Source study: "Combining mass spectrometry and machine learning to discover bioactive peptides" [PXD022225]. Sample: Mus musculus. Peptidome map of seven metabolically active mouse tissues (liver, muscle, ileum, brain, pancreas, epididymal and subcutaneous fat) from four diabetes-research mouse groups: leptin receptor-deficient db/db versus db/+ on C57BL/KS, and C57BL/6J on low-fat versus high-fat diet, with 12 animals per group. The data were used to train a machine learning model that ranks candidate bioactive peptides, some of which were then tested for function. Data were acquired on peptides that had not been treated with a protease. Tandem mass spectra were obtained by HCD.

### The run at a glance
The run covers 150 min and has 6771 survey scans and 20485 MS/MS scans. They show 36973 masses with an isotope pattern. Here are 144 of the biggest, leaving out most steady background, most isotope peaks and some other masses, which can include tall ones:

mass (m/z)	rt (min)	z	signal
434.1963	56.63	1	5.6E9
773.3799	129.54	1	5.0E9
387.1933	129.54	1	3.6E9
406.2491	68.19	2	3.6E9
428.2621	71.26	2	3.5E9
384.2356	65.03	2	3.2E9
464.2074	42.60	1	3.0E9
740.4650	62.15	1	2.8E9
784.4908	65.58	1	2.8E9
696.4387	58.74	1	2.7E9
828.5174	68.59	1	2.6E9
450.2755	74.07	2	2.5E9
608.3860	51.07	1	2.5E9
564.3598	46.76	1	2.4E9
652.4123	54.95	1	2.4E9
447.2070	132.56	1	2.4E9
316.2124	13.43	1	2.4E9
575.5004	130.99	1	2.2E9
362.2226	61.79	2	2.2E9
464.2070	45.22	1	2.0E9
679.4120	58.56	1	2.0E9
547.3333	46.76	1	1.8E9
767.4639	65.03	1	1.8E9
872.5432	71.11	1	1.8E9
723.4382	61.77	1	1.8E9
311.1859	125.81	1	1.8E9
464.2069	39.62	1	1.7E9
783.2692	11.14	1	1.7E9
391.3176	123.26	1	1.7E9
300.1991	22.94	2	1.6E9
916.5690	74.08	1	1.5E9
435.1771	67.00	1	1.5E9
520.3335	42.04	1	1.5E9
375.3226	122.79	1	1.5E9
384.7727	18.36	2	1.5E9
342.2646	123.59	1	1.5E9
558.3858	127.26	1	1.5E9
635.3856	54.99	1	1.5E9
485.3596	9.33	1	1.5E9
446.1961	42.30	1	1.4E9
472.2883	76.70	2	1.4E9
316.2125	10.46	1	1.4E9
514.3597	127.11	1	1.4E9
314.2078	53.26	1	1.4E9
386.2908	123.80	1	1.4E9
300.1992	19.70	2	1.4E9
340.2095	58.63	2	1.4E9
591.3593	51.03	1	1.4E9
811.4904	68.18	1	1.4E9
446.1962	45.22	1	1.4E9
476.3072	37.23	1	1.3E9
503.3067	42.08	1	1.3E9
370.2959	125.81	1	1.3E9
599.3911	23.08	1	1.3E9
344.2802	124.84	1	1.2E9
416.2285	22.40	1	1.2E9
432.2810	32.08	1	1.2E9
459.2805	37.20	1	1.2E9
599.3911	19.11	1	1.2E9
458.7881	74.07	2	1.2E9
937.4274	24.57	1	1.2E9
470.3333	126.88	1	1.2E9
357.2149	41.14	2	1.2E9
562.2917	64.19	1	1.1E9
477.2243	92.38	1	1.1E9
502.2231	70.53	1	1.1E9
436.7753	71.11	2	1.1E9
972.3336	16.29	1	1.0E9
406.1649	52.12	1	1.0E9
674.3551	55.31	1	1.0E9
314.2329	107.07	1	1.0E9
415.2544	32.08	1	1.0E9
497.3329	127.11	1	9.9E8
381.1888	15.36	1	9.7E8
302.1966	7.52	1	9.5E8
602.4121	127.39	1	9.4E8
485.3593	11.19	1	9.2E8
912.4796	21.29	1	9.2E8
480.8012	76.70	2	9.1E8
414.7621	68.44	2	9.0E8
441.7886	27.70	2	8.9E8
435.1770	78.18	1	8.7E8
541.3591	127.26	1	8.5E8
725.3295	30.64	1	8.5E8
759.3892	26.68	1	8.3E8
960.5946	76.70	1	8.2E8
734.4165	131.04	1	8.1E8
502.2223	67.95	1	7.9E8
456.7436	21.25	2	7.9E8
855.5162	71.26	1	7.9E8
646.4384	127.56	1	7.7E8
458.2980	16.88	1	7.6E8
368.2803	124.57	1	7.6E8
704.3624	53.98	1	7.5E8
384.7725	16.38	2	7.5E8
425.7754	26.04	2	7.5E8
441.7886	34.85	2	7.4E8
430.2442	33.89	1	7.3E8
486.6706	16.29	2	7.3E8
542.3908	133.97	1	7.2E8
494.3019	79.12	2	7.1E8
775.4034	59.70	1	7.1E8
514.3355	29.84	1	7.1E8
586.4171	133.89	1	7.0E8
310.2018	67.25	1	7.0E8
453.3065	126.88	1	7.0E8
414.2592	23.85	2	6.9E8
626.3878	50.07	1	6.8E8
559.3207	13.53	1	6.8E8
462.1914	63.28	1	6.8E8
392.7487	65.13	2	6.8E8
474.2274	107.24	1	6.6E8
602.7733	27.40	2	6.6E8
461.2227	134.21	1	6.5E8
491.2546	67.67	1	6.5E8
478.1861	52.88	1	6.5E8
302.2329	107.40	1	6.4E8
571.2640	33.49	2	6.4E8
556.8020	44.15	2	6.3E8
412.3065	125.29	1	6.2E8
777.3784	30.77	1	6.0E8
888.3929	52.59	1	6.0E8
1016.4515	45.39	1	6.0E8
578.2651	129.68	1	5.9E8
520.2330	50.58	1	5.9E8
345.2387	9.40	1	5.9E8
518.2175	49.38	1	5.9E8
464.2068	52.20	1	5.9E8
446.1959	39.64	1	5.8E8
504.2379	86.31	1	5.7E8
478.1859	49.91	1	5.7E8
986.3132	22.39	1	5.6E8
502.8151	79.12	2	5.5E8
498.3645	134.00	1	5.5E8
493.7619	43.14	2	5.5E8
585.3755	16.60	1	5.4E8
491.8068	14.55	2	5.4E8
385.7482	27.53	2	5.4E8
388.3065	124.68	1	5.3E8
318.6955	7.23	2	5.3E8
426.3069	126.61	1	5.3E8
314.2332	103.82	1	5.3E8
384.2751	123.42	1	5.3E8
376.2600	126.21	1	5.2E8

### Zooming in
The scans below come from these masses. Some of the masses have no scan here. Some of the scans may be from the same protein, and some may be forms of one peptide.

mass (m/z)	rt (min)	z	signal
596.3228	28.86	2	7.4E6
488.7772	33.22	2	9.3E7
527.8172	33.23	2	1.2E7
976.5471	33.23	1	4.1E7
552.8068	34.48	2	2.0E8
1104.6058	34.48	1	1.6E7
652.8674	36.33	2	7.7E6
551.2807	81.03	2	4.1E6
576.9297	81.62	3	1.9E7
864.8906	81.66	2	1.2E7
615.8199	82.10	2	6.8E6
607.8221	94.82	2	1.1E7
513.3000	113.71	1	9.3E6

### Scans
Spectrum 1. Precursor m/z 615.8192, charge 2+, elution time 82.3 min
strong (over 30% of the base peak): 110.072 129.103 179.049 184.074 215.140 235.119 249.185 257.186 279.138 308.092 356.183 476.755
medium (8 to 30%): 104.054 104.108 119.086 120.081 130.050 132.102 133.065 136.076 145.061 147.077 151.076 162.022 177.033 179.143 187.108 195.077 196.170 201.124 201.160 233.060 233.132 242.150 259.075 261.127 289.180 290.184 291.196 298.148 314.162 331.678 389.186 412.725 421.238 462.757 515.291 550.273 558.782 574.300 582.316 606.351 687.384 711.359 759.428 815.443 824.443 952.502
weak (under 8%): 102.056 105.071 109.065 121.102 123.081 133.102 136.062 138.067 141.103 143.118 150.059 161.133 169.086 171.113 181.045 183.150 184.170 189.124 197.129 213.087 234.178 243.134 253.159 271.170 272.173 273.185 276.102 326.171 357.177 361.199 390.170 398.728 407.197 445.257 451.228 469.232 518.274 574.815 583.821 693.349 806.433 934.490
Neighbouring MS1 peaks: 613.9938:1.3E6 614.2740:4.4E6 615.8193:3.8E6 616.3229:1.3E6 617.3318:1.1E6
Putative peptide: HPPHIEIQM(+15.99)L
Probability correct: 0.99
Source protein: Beta-2-microglobulin (B2m, P01887)
Assigned peaks: E immonium at 102.056 | M immonium at 104.054 | H immonium at 110.072 | y1 at 132.102 | y2-CH4SO at 215.140 | b2 at 235.119 | y2-H2O at 261.127 | y2 at 279.138 | b3-H2O at 314.162 | b6++ at 356.183 | y3-H2O at 389.186 | y3-NH3 at 390.170 | y3 at 407.197 | b7++ at 412.725 | internal PPHI at 445.257 | b4 at 469.232 | b8++ at 476.755 | b9++ at 550.273 | internal PPHIE at 574.300 | b5 at 582.316 | parent-CH4SO++ at 583.821 | internal PPHIEI at 687.384 | b6-H2O at 693.349 | b6 at 711.359 | b7-H2O at 806.433 | b7 at 824.443 | b8-H2O at 934.490 | b8 at 952.502

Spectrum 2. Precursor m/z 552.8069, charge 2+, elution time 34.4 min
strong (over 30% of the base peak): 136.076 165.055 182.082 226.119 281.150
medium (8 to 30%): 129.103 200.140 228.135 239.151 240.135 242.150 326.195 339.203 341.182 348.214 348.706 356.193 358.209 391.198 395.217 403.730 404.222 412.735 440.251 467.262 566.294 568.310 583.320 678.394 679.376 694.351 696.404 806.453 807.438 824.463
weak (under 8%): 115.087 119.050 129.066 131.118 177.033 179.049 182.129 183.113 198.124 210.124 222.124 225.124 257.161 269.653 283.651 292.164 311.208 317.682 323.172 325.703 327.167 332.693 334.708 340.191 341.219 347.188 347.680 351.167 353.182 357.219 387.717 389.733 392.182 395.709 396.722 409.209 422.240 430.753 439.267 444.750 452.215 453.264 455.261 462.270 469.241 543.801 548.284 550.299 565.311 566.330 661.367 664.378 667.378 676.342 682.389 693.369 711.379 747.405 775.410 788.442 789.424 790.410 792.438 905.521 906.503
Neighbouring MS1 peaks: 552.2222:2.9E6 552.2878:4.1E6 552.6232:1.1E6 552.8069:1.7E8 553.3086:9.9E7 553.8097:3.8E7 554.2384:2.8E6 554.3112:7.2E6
Putative peptide: QKTPQIQVY
Probability correct: 0.99
Source protein: Beta-2-microglobulin (B2m, P01887)
Assigned peaks: Y immonium at 136.076 | y1 at 182.082 | internal PQ-CO at 198.124 | internal PQ at 226.119 | b4++ at 228.135 | b2-H2O at 239.151 | b2-NH3 at 240.135 | internal QI at 242.150 | b2 at 257.161 | y2 at 281.150 | b5-NH3++ at 283.651 | b5++ at 292.164 | internal TPQ at 327.167 | internal PQI at 339.203 | b3-NH3 at 341.182 | internal IQV at 341.219 | b6++ at 348.706 | b3 at 358.209 | y3-H2O at 391.198 | y3-NH3 at 392.182 | b7-H2O++ at 403.730 | b7-NH3++ at 404.222 | y3 at 409.209 | b7++ at 412.735 | internal TPQI at 440.251 | b8-H2O++ at 453.264 | b4 at 455.261 | b8++ at 462.270 | internal PQIQ at 467.262 | parent-H2O++ at 543.801 | b5-H2O at 565.311 | b5-NH3 at 566.294 | internal PQIQV at 566.330 | b5 at 583.320 | b6-H2O at 678.394 | b6-NH3 at 679.376 | b6 at 696.404 | y6 at 747.405 | b7-H2O at 806.453 | b7-NH3 at 807.438 | b7 at 824.463 | b8-H2O at 905.521 | b8-NH3 at 906.503

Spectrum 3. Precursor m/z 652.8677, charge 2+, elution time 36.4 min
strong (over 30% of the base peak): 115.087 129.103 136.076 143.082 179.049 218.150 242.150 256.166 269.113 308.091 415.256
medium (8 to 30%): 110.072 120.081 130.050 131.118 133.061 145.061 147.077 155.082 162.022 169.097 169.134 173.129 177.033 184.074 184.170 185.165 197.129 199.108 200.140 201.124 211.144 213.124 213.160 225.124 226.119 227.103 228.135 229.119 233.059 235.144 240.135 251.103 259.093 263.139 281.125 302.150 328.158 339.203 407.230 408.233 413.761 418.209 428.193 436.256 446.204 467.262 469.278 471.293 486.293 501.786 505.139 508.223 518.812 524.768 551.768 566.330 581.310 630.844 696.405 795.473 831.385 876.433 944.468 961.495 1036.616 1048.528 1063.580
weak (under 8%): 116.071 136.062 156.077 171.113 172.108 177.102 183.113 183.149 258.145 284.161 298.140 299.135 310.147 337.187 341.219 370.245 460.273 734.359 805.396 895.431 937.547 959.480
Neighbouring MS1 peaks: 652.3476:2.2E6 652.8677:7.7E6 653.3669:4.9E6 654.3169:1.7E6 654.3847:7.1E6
Putative peptide: IQKTPQIQVYS
Probability correct: 0.98
Source protein: Beta-2-microglobulin (B2m, P01887)
Assigned peaks: Y immonium at 136.076 | b2-NH3 at 225.124 | b2 at 242.150 | y2-H2O at 251.103 | y2 at 269.113 | internal PQI at 339.203 | internal IQV at 341.219 | b3 at 370.245 | b8-H2O++ at 460.273 | internal PQIQ at 467.262 | b8++ at 469.278 | b4 at 471.293 | b9++ at 518.812 | internal PQIQV at 566.330 | b6 at 696.405 | b8 at 937.547 | b9 at 1036.616 | y9 at 1063.580

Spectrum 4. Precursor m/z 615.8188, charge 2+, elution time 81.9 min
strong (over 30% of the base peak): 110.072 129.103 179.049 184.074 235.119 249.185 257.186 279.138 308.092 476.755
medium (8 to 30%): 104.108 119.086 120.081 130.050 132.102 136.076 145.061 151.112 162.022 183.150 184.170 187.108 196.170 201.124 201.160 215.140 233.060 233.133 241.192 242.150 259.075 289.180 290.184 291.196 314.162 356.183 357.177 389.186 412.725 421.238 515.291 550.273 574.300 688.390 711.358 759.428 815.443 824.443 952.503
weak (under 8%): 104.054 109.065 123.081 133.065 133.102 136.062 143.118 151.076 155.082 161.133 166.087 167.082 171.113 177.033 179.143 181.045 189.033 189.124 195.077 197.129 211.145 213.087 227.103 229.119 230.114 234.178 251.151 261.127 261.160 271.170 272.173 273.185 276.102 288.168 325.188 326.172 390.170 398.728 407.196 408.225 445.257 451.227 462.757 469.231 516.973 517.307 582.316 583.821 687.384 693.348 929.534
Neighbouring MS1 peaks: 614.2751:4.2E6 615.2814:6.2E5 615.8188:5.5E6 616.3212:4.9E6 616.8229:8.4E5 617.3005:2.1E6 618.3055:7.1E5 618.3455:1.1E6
Same precursor as scan 1 and at about the same time. The peaks in common include that scan's b7, b7++, b8, b8++, b9++, y1, y2 and y3.
Putative peptide: HPPHIEIQM(+15.99)L
Probability correct: 0.99
Source protein: Beta-2-microglobulin (B2m, P01887)
Assigned peaks: M immonium at 104.054 | H immonium at 110.072 | y1 at 132.102 | y2-CH4SO at 215.140 | b2 at 235.119 | y2-H2O at 261.127 | y2 at 279.138 | b3-H2O at 314.162 | b6++ at 356.183 | y3-H2O at 389.186 | y3-NH3 at 390.170 | y3 at 407.196 | b7++ at 412.725 | internal PPHI at 445.257 | b4 at 469.231 | b8++ at 476.755 | b9++ at 550.273 | internal PPHIE at 574.300 | b5 at 582.316 | parent-CH4SO++ at 583.821 | internal PPHIEI at 687.384 | b6-H2O at 693.348 | b6 at 711.358 | b7 at 824.443 | b8 at 952.503

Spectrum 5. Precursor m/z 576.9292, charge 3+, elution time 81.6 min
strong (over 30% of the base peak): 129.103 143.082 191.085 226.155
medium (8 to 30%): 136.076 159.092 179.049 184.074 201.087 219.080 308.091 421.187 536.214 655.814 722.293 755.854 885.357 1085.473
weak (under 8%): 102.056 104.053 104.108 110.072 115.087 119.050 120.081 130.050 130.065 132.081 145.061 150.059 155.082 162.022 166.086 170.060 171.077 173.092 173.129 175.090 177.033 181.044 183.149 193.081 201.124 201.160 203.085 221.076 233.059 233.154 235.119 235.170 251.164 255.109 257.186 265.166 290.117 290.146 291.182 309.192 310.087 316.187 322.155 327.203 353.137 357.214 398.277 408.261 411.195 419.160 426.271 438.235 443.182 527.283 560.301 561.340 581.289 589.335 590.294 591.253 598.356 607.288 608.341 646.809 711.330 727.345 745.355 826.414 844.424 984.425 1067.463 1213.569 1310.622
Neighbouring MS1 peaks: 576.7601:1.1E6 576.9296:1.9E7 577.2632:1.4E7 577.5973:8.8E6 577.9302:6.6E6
Putative peptide: SMAEPKTVYWDRDM
Probability correct: 0.99
Source protein: Beta-2-microglobulin (B2m, P01887)
Assigned peaks: E immonium at 102.056 | M immonium at 104.053 | Y immonium at 136.076 | y1 at 150.059 | W immonium at 159.092 | internal AE-CO at 173.092 | internal TV-CO at 173.129 | internal MA-CO at 175.090 | a2 at 191.085 | internal AE at 201.087 | internal TV at 201.124 | internal MA at 203.085 | b2 at 219.080 | internal PK at 226.155 | b3 at 290.117 | internal PKT-H2O at 309.192 | internal PKT at 327.203 | y5-NH3++ at 353.137 | b4 at 419.160 | y3 at 421.187 | internal PKTV at 426.271 | y6++ at 443.182 | y4 at 536.214 | internal PKTVY at 589.335 | y9++ at 607.288 | y10-H2O++ at 646.809 | y10++ at 655.814 | y11-H2O++ at 711.330 | y5 at 722.293 | b7-H2O at 727.345 | b7 at 745.355 | y12++ at 755.854 | b8-H2O at 826.414 | b8 at 844.424 | y6 at 885.357 | y7 at 984.425 | y8-H2O at 1067.463 | y8 at 1085.473 | y9 at 1213.569 | y10 at 1310.622

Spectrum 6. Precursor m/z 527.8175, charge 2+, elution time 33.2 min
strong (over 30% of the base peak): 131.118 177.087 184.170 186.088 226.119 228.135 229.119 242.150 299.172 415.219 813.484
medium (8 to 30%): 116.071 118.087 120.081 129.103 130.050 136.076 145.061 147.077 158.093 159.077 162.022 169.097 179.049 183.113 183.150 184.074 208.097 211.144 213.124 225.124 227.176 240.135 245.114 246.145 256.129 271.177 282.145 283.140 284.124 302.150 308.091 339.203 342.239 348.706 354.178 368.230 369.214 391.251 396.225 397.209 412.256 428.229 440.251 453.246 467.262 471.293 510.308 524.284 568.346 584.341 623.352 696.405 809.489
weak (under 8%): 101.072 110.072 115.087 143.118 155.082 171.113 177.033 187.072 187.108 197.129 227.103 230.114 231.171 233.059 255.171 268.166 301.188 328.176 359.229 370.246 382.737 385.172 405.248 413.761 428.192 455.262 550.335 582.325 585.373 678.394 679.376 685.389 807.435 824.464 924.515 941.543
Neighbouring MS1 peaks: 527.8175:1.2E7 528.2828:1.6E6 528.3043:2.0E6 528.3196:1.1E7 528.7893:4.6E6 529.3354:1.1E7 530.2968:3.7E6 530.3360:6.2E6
Relative to scan 3, this peptide measures about 250.10 Da lighter. Recurring here: scan 3's b2, b3, b4 and b6. Moved by the same mass: that scan's y9 to 813.484 (y7 here).
Putative peptide: IQKTPQIQV
Probability correct: 0.99
Source protein: Beta-2-microglobulin (B2m, P01887)
Assigned peaks: Q immonium at 101.072 | y1 at 118.087 | b2-NH3 at 225.124 | y2-H2O at 228.135 | y2-NH3 at 229.119 | b2 at 242.150 | y2 at 246.145 | internal PQI at 339.203 | b6++ at 348.706 | y3 at 359.229 | b3 at 370.246 | b7++ at 405.248 | internal TPQI at 440.251 | internal QKTP at 455.262 | internal PQIQ at 467.262 | b4 at 471.293 | b5-H2O at 550.335 | b5 at 568.346 | y5 at 584.341 | b6-H2O at 678.394 | b6-NH3 at 679.376 | y6 at 685.389 | b6 at 696.405 | b7 at 809.489 | y7 at 813.484 | y8-NH3 at 924.515 | y8 at 941.543

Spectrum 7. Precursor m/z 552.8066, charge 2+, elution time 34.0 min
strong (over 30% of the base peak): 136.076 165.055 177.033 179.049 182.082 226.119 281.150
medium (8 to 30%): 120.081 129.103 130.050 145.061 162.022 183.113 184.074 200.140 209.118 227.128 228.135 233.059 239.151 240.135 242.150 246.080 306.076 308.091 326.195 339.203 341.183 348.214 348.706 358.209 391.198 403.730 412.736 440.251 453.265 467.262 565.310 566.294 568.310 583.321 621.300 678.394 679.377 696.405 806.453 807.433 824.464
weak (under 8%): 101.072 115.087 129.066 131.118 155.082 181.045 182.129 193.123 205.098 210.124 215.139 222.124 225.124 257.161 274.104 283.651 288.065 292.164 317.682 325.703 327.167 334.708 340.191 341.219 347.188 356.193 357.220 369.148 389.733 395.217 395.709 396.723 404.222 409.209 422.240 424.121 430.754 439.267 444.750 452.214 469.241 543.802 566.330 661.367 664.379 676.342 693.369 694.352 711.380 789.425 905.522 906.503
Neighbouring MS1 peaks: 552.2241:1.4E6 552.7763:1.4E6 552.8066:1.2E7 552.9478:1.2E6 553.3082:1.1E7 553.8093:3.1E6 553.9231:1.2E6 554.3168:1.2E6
Same precursor as scan 2 and at about the same time. Shared peaks include scan 2's b5++, b6, b6++, b7, b7++, y1, y2 and y3.
Putative peptide: QKTPQIQVY
Probability correct: 0.99
Source protein: Beta-2-microglobulin (B2m, P01887)
Assigned peaks: a1 at 101.072 | Y immonium at 136.076 | y1 at 182.082 | internal PQ at 226.119 | b4++ at 228.135 | b2-H2O at 239.151 | b2-NH3 at 240.135 | internal QI at 242.150 | b2 at 257.161 | y2 at 281.150 | b5-NH3++ at 283.651 | b5++ at 292.164 | internal TPQ at 327.167 | internal PQI at 339.203 | b3-NH3 at 341.183 | internal IQV at 341.219 | b6++ at 348.706 | b3 at 358.209 | y3-H2O at 391.198 | b7-H2O++ at 403.730 | b7-NH3++ at 404.222 | y3 at 409.209 | b7++ at 412.736 | internal TPQI at 440.251 | b8-H2O++ at 453.265 | internal PQIQ at 467.262 | parent-H2O++ at 543.802 | b5-H2O at 565.310 | b5-NH3 at 566.294 | internal PQIQV at 566.330 | b5 at 583.321 | b6-H2O at 678.394 | b6-NH3 at 679.377 | b6 at 696.405 | b7-H2O at 806.453 | b7-NH3 at 807.433 | b7 at 824.464 | b8-H2O at 905.522 | b8-NH3 at 906.503

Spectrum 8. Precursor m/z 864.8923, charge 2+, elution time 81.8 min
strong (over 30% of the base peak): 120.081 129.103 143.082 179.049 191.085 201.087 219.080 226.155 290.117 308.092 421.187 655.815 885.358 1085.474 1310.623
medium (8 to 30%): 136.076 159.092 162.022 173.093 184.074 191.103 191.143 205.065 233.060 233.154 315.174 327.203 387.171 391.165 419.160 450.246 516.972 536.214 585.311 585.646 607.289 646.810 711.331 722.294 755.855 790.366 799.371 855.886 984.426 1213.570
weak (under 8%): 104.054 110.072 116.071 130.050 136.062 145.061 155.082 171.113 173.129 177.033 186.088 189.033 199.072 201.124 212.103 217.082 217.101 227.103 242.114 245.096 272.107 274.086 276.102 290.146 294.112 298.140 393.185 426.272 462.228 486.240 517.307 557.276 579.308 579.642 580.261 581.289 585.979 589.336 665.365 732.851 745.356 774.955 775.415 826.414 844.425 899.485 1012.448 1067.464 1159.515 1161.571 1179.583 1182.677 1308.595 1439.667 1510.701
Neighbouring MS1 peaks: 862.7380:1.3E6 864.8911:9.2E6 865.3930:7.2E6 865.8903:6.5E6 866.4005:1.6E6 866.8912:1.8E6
The same neutral mass as scan 5, at another charge and at about the same time. The peaks in common include scan 5's y6, y7, y8, y9, y9++, y10, y10++ and y12++.
Putative peptide: SMAEPKTVYWDRDM
Probability correct: 0.99
Source protein: Beta-2-microglobulin (B2m, P01887)
Assigned peaks: M immonium at 104.054 | Y immonium at 136.076 | W immonium at 159.092 | internal AE-CO at 173.093 | internal TV-CO at 173.129 | a2 at 191.085 | internal AE at 201.087 | internal TV at 201.124 | b2 at 219.080 | internal PK at 226.155 | internal EP at 227.103 | b3-H2O at 272.107 | b3 at 290.117 | internal AEP at 298.140 | internal PKT at 327.203 | a4 at 391.165 | b4 at 419.160 | y3 at 421.187 | internal PKTV at 426.272 | y4 at 536.214 | internal PKTVY at 589.336 | y9++ at 607.289 | y10-H2O++ at 646.810 | y10++ at 655.815 | y11-H2O++ at 711.331 | y5 at 722.294 | b12++ at 732.851 | b7 at 745.356 | y12++ at 755.855 | internal PKTVYW at 775.415 | b13++ at 790.366 | b8-H2O at 826.414 | b8 at 844.425 | parent-H2O++ at 855.886 | y6 at 885.358 | y7 at 984.426 | y8-H2O at 1067.464 | y8 at 1085.474 | y9 at 1213.570 | b11 at 1308.595 | y10 at 1310.623 | y11 at 1439.667 | y12 at 1510.701

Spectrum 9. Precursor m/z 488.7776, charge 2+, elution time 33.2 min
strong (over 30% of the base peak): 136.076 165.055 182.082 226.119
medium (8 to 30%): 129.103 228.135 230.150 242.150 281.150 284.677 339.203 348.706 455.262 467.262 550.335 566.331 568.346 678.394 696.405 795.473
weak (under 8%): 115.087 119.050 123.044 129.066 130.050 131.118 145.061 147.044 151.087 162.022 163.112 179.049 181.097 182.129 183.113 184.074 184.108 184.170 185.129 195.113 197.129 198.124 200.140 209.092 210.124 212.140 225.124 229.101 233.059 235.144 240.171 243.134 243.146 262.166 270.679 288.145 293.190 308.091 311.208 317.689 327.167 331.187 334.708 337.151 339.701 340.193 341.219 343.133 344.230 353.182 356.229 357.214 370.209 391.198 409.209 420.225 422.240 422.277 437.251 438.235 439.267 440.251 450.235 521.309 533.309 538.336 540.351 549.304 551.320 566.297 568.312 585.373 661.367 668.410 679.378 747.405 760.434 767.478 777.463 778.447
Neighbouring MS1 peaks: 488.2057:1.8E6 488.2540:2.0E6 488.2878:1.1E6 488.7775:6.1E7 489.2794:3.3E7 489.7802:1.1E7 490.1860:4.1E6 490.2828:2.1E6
Against scan 7, the neutral mass is about 128.06 Da lighter. Recurring here: that scan's y1, y2 and y3. Shifted by that mass, divided by the ion's charge: that scan's b3 to 230.150 (b2 here), b5 to 455.262 (b4 here), b5++ to 228.135 (b4++ here), b6 to 568.346 (b5 here), b6++ to 284.677 (b5++ here).
Putative peptide: KTPQIQVY
Probability correct: 0.99
Source protein: Beta-2-microglobulin (B2m, P01887)
Assigned peaks: Y immonium at 136.076 | y1 at 182.082 | internal PQ-CO at 198.124 | b2-H2O at 212.140 | internal PQ at 226.119 | b4++ at 228.135 | b2 at 230.150 | internal QI at 242.150 | y2 at 281.150 | b5++ at 284.677 | internal TPQ at 327.167 | internal PQI at 339.203 | b6-H2O++ at 339.701 | b6-NH3++ at 340.193 | internal IQV at 341.219 | b6++ at 348.706 | internal QIQ at 370.209 | y3-H2O at 391.198 | y3 at 409.209 | b4-H2O at 437.251 | b4-NH3 at 438.235 | internal TPQI at 440.251 | b4 at 455.262 | internal PQIQ at 467.262 | a5 at 540.351 | b5-H2O at 550.335 | b5-NH3 at 551.320 | internal PQIQV at 566.331 | b5 at 568.346 | a6 at 668.410 | b6-H2O at 678.394 | b6-NH3 at 679.378 | b6 at 696.405 | y6 at 747.405 | a7 at 767.478 | b7-H2O at 777.463 | b7-NH3 at 778.447 | b7 at 795.473

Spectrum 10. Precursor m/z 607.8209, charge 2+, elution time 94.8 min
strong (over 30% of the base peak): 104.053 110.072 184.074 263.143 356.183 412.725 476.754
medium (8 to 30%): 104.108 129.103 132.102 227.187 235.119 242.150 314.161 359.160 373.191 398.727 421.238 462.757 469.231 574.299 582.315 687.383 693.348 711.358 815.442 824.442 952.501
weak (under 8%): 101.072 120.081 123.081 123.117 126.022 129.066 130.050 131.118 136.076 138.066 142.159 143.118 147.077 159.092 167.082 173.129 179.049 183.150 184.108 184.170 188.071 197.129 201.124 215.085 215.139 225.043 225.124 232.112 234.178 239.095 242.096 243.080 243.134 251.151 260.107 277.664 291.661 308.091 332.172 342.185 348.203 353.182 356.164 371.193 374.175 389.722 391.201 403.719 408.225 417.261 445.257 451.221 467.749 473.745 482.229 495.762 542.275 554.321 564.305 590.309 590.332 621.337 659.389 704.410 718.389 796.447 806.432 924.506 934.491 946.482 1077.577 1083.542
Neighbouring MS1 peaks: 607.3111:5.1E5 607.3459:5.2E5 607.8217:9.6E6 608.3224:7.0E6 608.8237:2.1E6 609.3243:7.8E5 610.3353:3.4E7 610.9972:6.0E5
Compared with scan 4, this peptide measures about 16.00 Da lighter. Shared peaks include scan 4's b5, b6, b6++, b7, b7++, b8, b8++ and y1. Moved by the same mass, divided by the ion's charge: that scan's b9++ to 542.275, y2 to 263.143, y3 to 391.201.
Putative peptide: HPPHIEIQML
Probability correct: 0.99
Source protein: Beta-2-microglobulin (B2m, P01887)
Assigned peaks: Q immonium at 101.072 | M immonium at 104.053 | H immonium at 110.072 | y1 at 132.102 | internal IE-CO at 215.139 | internal IE-H2O at 225.124 | internal QM-CO at 232.112 | b2 at 235.119 | internal IQ at 242.150 | internal IE at 243.134 | internal HI at 251.151 | internal QM at 260.107 | y2 at 263.143 | b5++ at 291.661 | b3-H2O at 314.161 | b3 at 332.172 | internal PHI at 348.203 | internal EIQ-H2O at 353.182 | b6++ at 356.183 | internal EIQ at 371.193 | y3-H2O at 373.191 | y3-NH3 at 374.175 | y3 at 391.201 | b7-H2O++ at 403.719 | b7++ at 412.725 | internal PPHI at 445.257 | b4-H2O at 451.221 | b8-H2O++ at 467.749 | b4 at 469.231 | b8++ at 476.754 | b9++ at 542.275 | a5 at 554.321 | b5-H2O at 564.305 | internal PPHIE at 574.299 | b5 at 582.315 | internal PHIEI at 590.332 | internal PPHIEI at 687.383 | b6-H2O at 693.348 | b6 at 711.358 | internal PHIEIQ at 718.389 | a7 at 796.447 | b7-H2O at 806.432 | b7 at 824.442 | a8 at 924.506 | b8-H2O at 934.491 | b8 at 952.501 | y9 at 1077.577 | b9 at 1083.542

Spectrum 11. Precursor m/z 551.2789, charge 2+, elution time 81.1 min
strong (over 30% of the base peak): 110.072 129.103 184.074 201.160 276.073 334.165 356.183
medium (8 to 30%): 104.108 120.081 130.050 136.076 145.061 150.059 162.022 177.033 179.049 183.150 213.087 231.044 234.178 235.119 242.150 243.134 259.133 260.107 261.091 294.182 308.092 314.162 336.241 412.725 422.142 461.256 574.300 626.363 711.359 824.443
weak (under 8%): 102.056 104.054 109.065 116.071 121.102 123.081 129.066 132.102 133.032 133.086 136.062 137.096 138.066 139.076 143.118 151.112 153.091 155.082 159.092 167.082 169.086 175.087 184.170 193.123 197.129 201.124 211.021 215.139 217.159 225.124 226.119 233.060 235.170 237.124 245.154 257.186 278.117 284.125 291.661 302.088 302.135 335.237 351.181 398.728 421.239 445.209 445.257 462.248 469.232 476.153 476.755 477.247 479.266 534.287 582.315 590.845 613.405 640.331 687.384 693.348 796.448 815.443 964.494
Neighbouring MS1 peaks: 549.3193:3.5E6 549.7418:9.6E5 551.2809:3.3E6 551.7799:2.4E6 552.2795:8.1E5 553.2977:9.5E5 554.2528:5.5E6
Against scan 10, the neutral mass is about 113.08 Da lighter. Recurring here: scan 10's b4, b5, b5++, b6, b6++, b7, b7++ and b8++. Moved by the same mass: scan 10's y2 to 150.059 (y1 here), y3 to 278.117 (y2 here), y9 to 964.494 (y8 here).
Putative peptide: HPPHIEIQM
Probability correct: 0.99
Source protein: Beta-2-microglobulin (B2m, P01887)
Assigned peaks: E immonium at 102.056 | M immonium at 104.054 | H immonium at 110.072 | y1 at 150.059 | b2 at 235.119 | y2-H2O at 260.107 | y2-NH3 at 261.091 | y2 at 278.117 | b5++ at 291.661 | b3-H2O at 314.162 | b6++ at 356.183 | b7++ at 412.725 | internal PPHI at 445.257 | b4 at 469.232 | b8++ at 476.755 | internal PHIE at 477.247 | internal PPHIE at 574.300 | b5 at 582.315 | internal PPHIEI at 687.384 | b6-H2O at 693.348 | b6 at 711.359 | a7 at 796.448 | b7 at 824.443 | y8 at 964.494

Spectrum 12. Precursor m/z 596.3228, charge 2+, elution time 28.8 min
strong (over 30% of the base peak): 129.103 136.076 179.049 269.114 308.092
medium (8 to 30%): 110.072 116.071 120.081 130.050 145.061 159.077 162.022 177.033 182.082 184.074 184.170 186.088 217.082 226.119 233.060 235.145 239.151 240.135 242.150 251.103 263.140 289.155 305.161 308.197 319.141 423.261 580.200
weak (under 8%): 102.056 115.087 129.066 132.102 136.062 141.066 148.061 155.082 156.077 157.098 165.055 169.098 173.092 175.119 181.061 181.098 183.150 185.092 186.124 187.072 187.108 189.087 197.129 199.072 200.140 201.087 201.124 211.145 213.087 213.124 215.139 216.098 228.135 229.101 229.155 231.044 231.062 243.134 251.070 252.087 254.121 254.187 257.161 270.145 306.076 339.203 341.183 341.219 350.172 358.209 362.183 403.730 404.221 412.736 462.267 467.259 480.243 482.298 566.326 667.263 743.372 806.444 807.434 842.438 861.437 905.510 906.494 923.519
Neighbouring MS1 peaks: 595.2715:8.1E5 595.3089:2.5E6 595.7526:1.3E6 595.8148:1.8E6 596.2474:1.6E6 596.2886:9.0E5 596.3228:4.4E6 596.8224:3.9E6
Compared with scan 2, the neutral mass is about 87.03 Da heavier. Recurring here: scan 2's b2, b3, b7++ and b8++. Moved by the same mass: that scan's y1 to 269.114 (y2 here).
Putative peptide: QKTPQIQVYS
Probability correct: 0.65
Source protein: Beta-2-microglobulin (B2m, P01887), if the peptide is right
Assigned peaks: Y immonium at 136.076 | b2-H2O at 239.151 | b2-NH3 at 240.135 | y2-H2O at 251.103 | b2 at 257.161 | y2 at 269.114 | internal PQI at 339.203 | b3-NH3 at 341.183 | internal IQV at 341.219 | y3-H2O at 350.172 | b3 at 358.209 | b7-H2O++ at 403.730 | b7-NH3++ at 404.221 | b7++ at 412.736 | b8++ at 462.267 | internal PQIQ at 467.259 | b7-NH3 at 807.434

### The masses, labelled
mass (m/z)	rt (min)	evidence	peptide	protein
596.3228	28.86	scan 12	QKTPQIQVYS (uncertain)	B2m, if the peptide is right
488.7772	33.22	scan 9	KTPQIQVY	B2m
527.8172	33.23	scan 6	IQKTPQIQV	B2m
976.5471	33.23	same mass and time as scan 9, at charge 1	KTPQIQVY	B2m
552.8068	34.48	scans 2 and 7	QKTPQIQVY	B2m
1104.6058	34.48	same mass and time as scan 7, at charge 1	QKTPQIQVY	B2m
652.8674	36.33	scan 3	IQKTPQIQVYS	B2m
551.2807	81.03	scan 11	HPPHIEIQM	B2m
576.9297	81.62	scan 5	SMAEPKTVYWDRDM	B2m
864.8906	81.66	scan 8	SMAEPKTVYWDRDM	B2m
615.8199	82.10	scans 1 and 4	HPPHIEIQM(+15.99)L	B2m
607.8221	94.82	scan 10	HPPHIEIQML	B2m
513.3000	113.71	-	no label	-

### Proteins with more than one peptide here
- Scans 1, 2, 3, 4, 5, 6, 7, 8, 9, 10 and 11: 7 peptides of Beta-2-microglobulin (B2m, P01887). These scans cover residues 21-31, 51-60 and 106-119 of its 119 residues. Scan 12 may belong here too.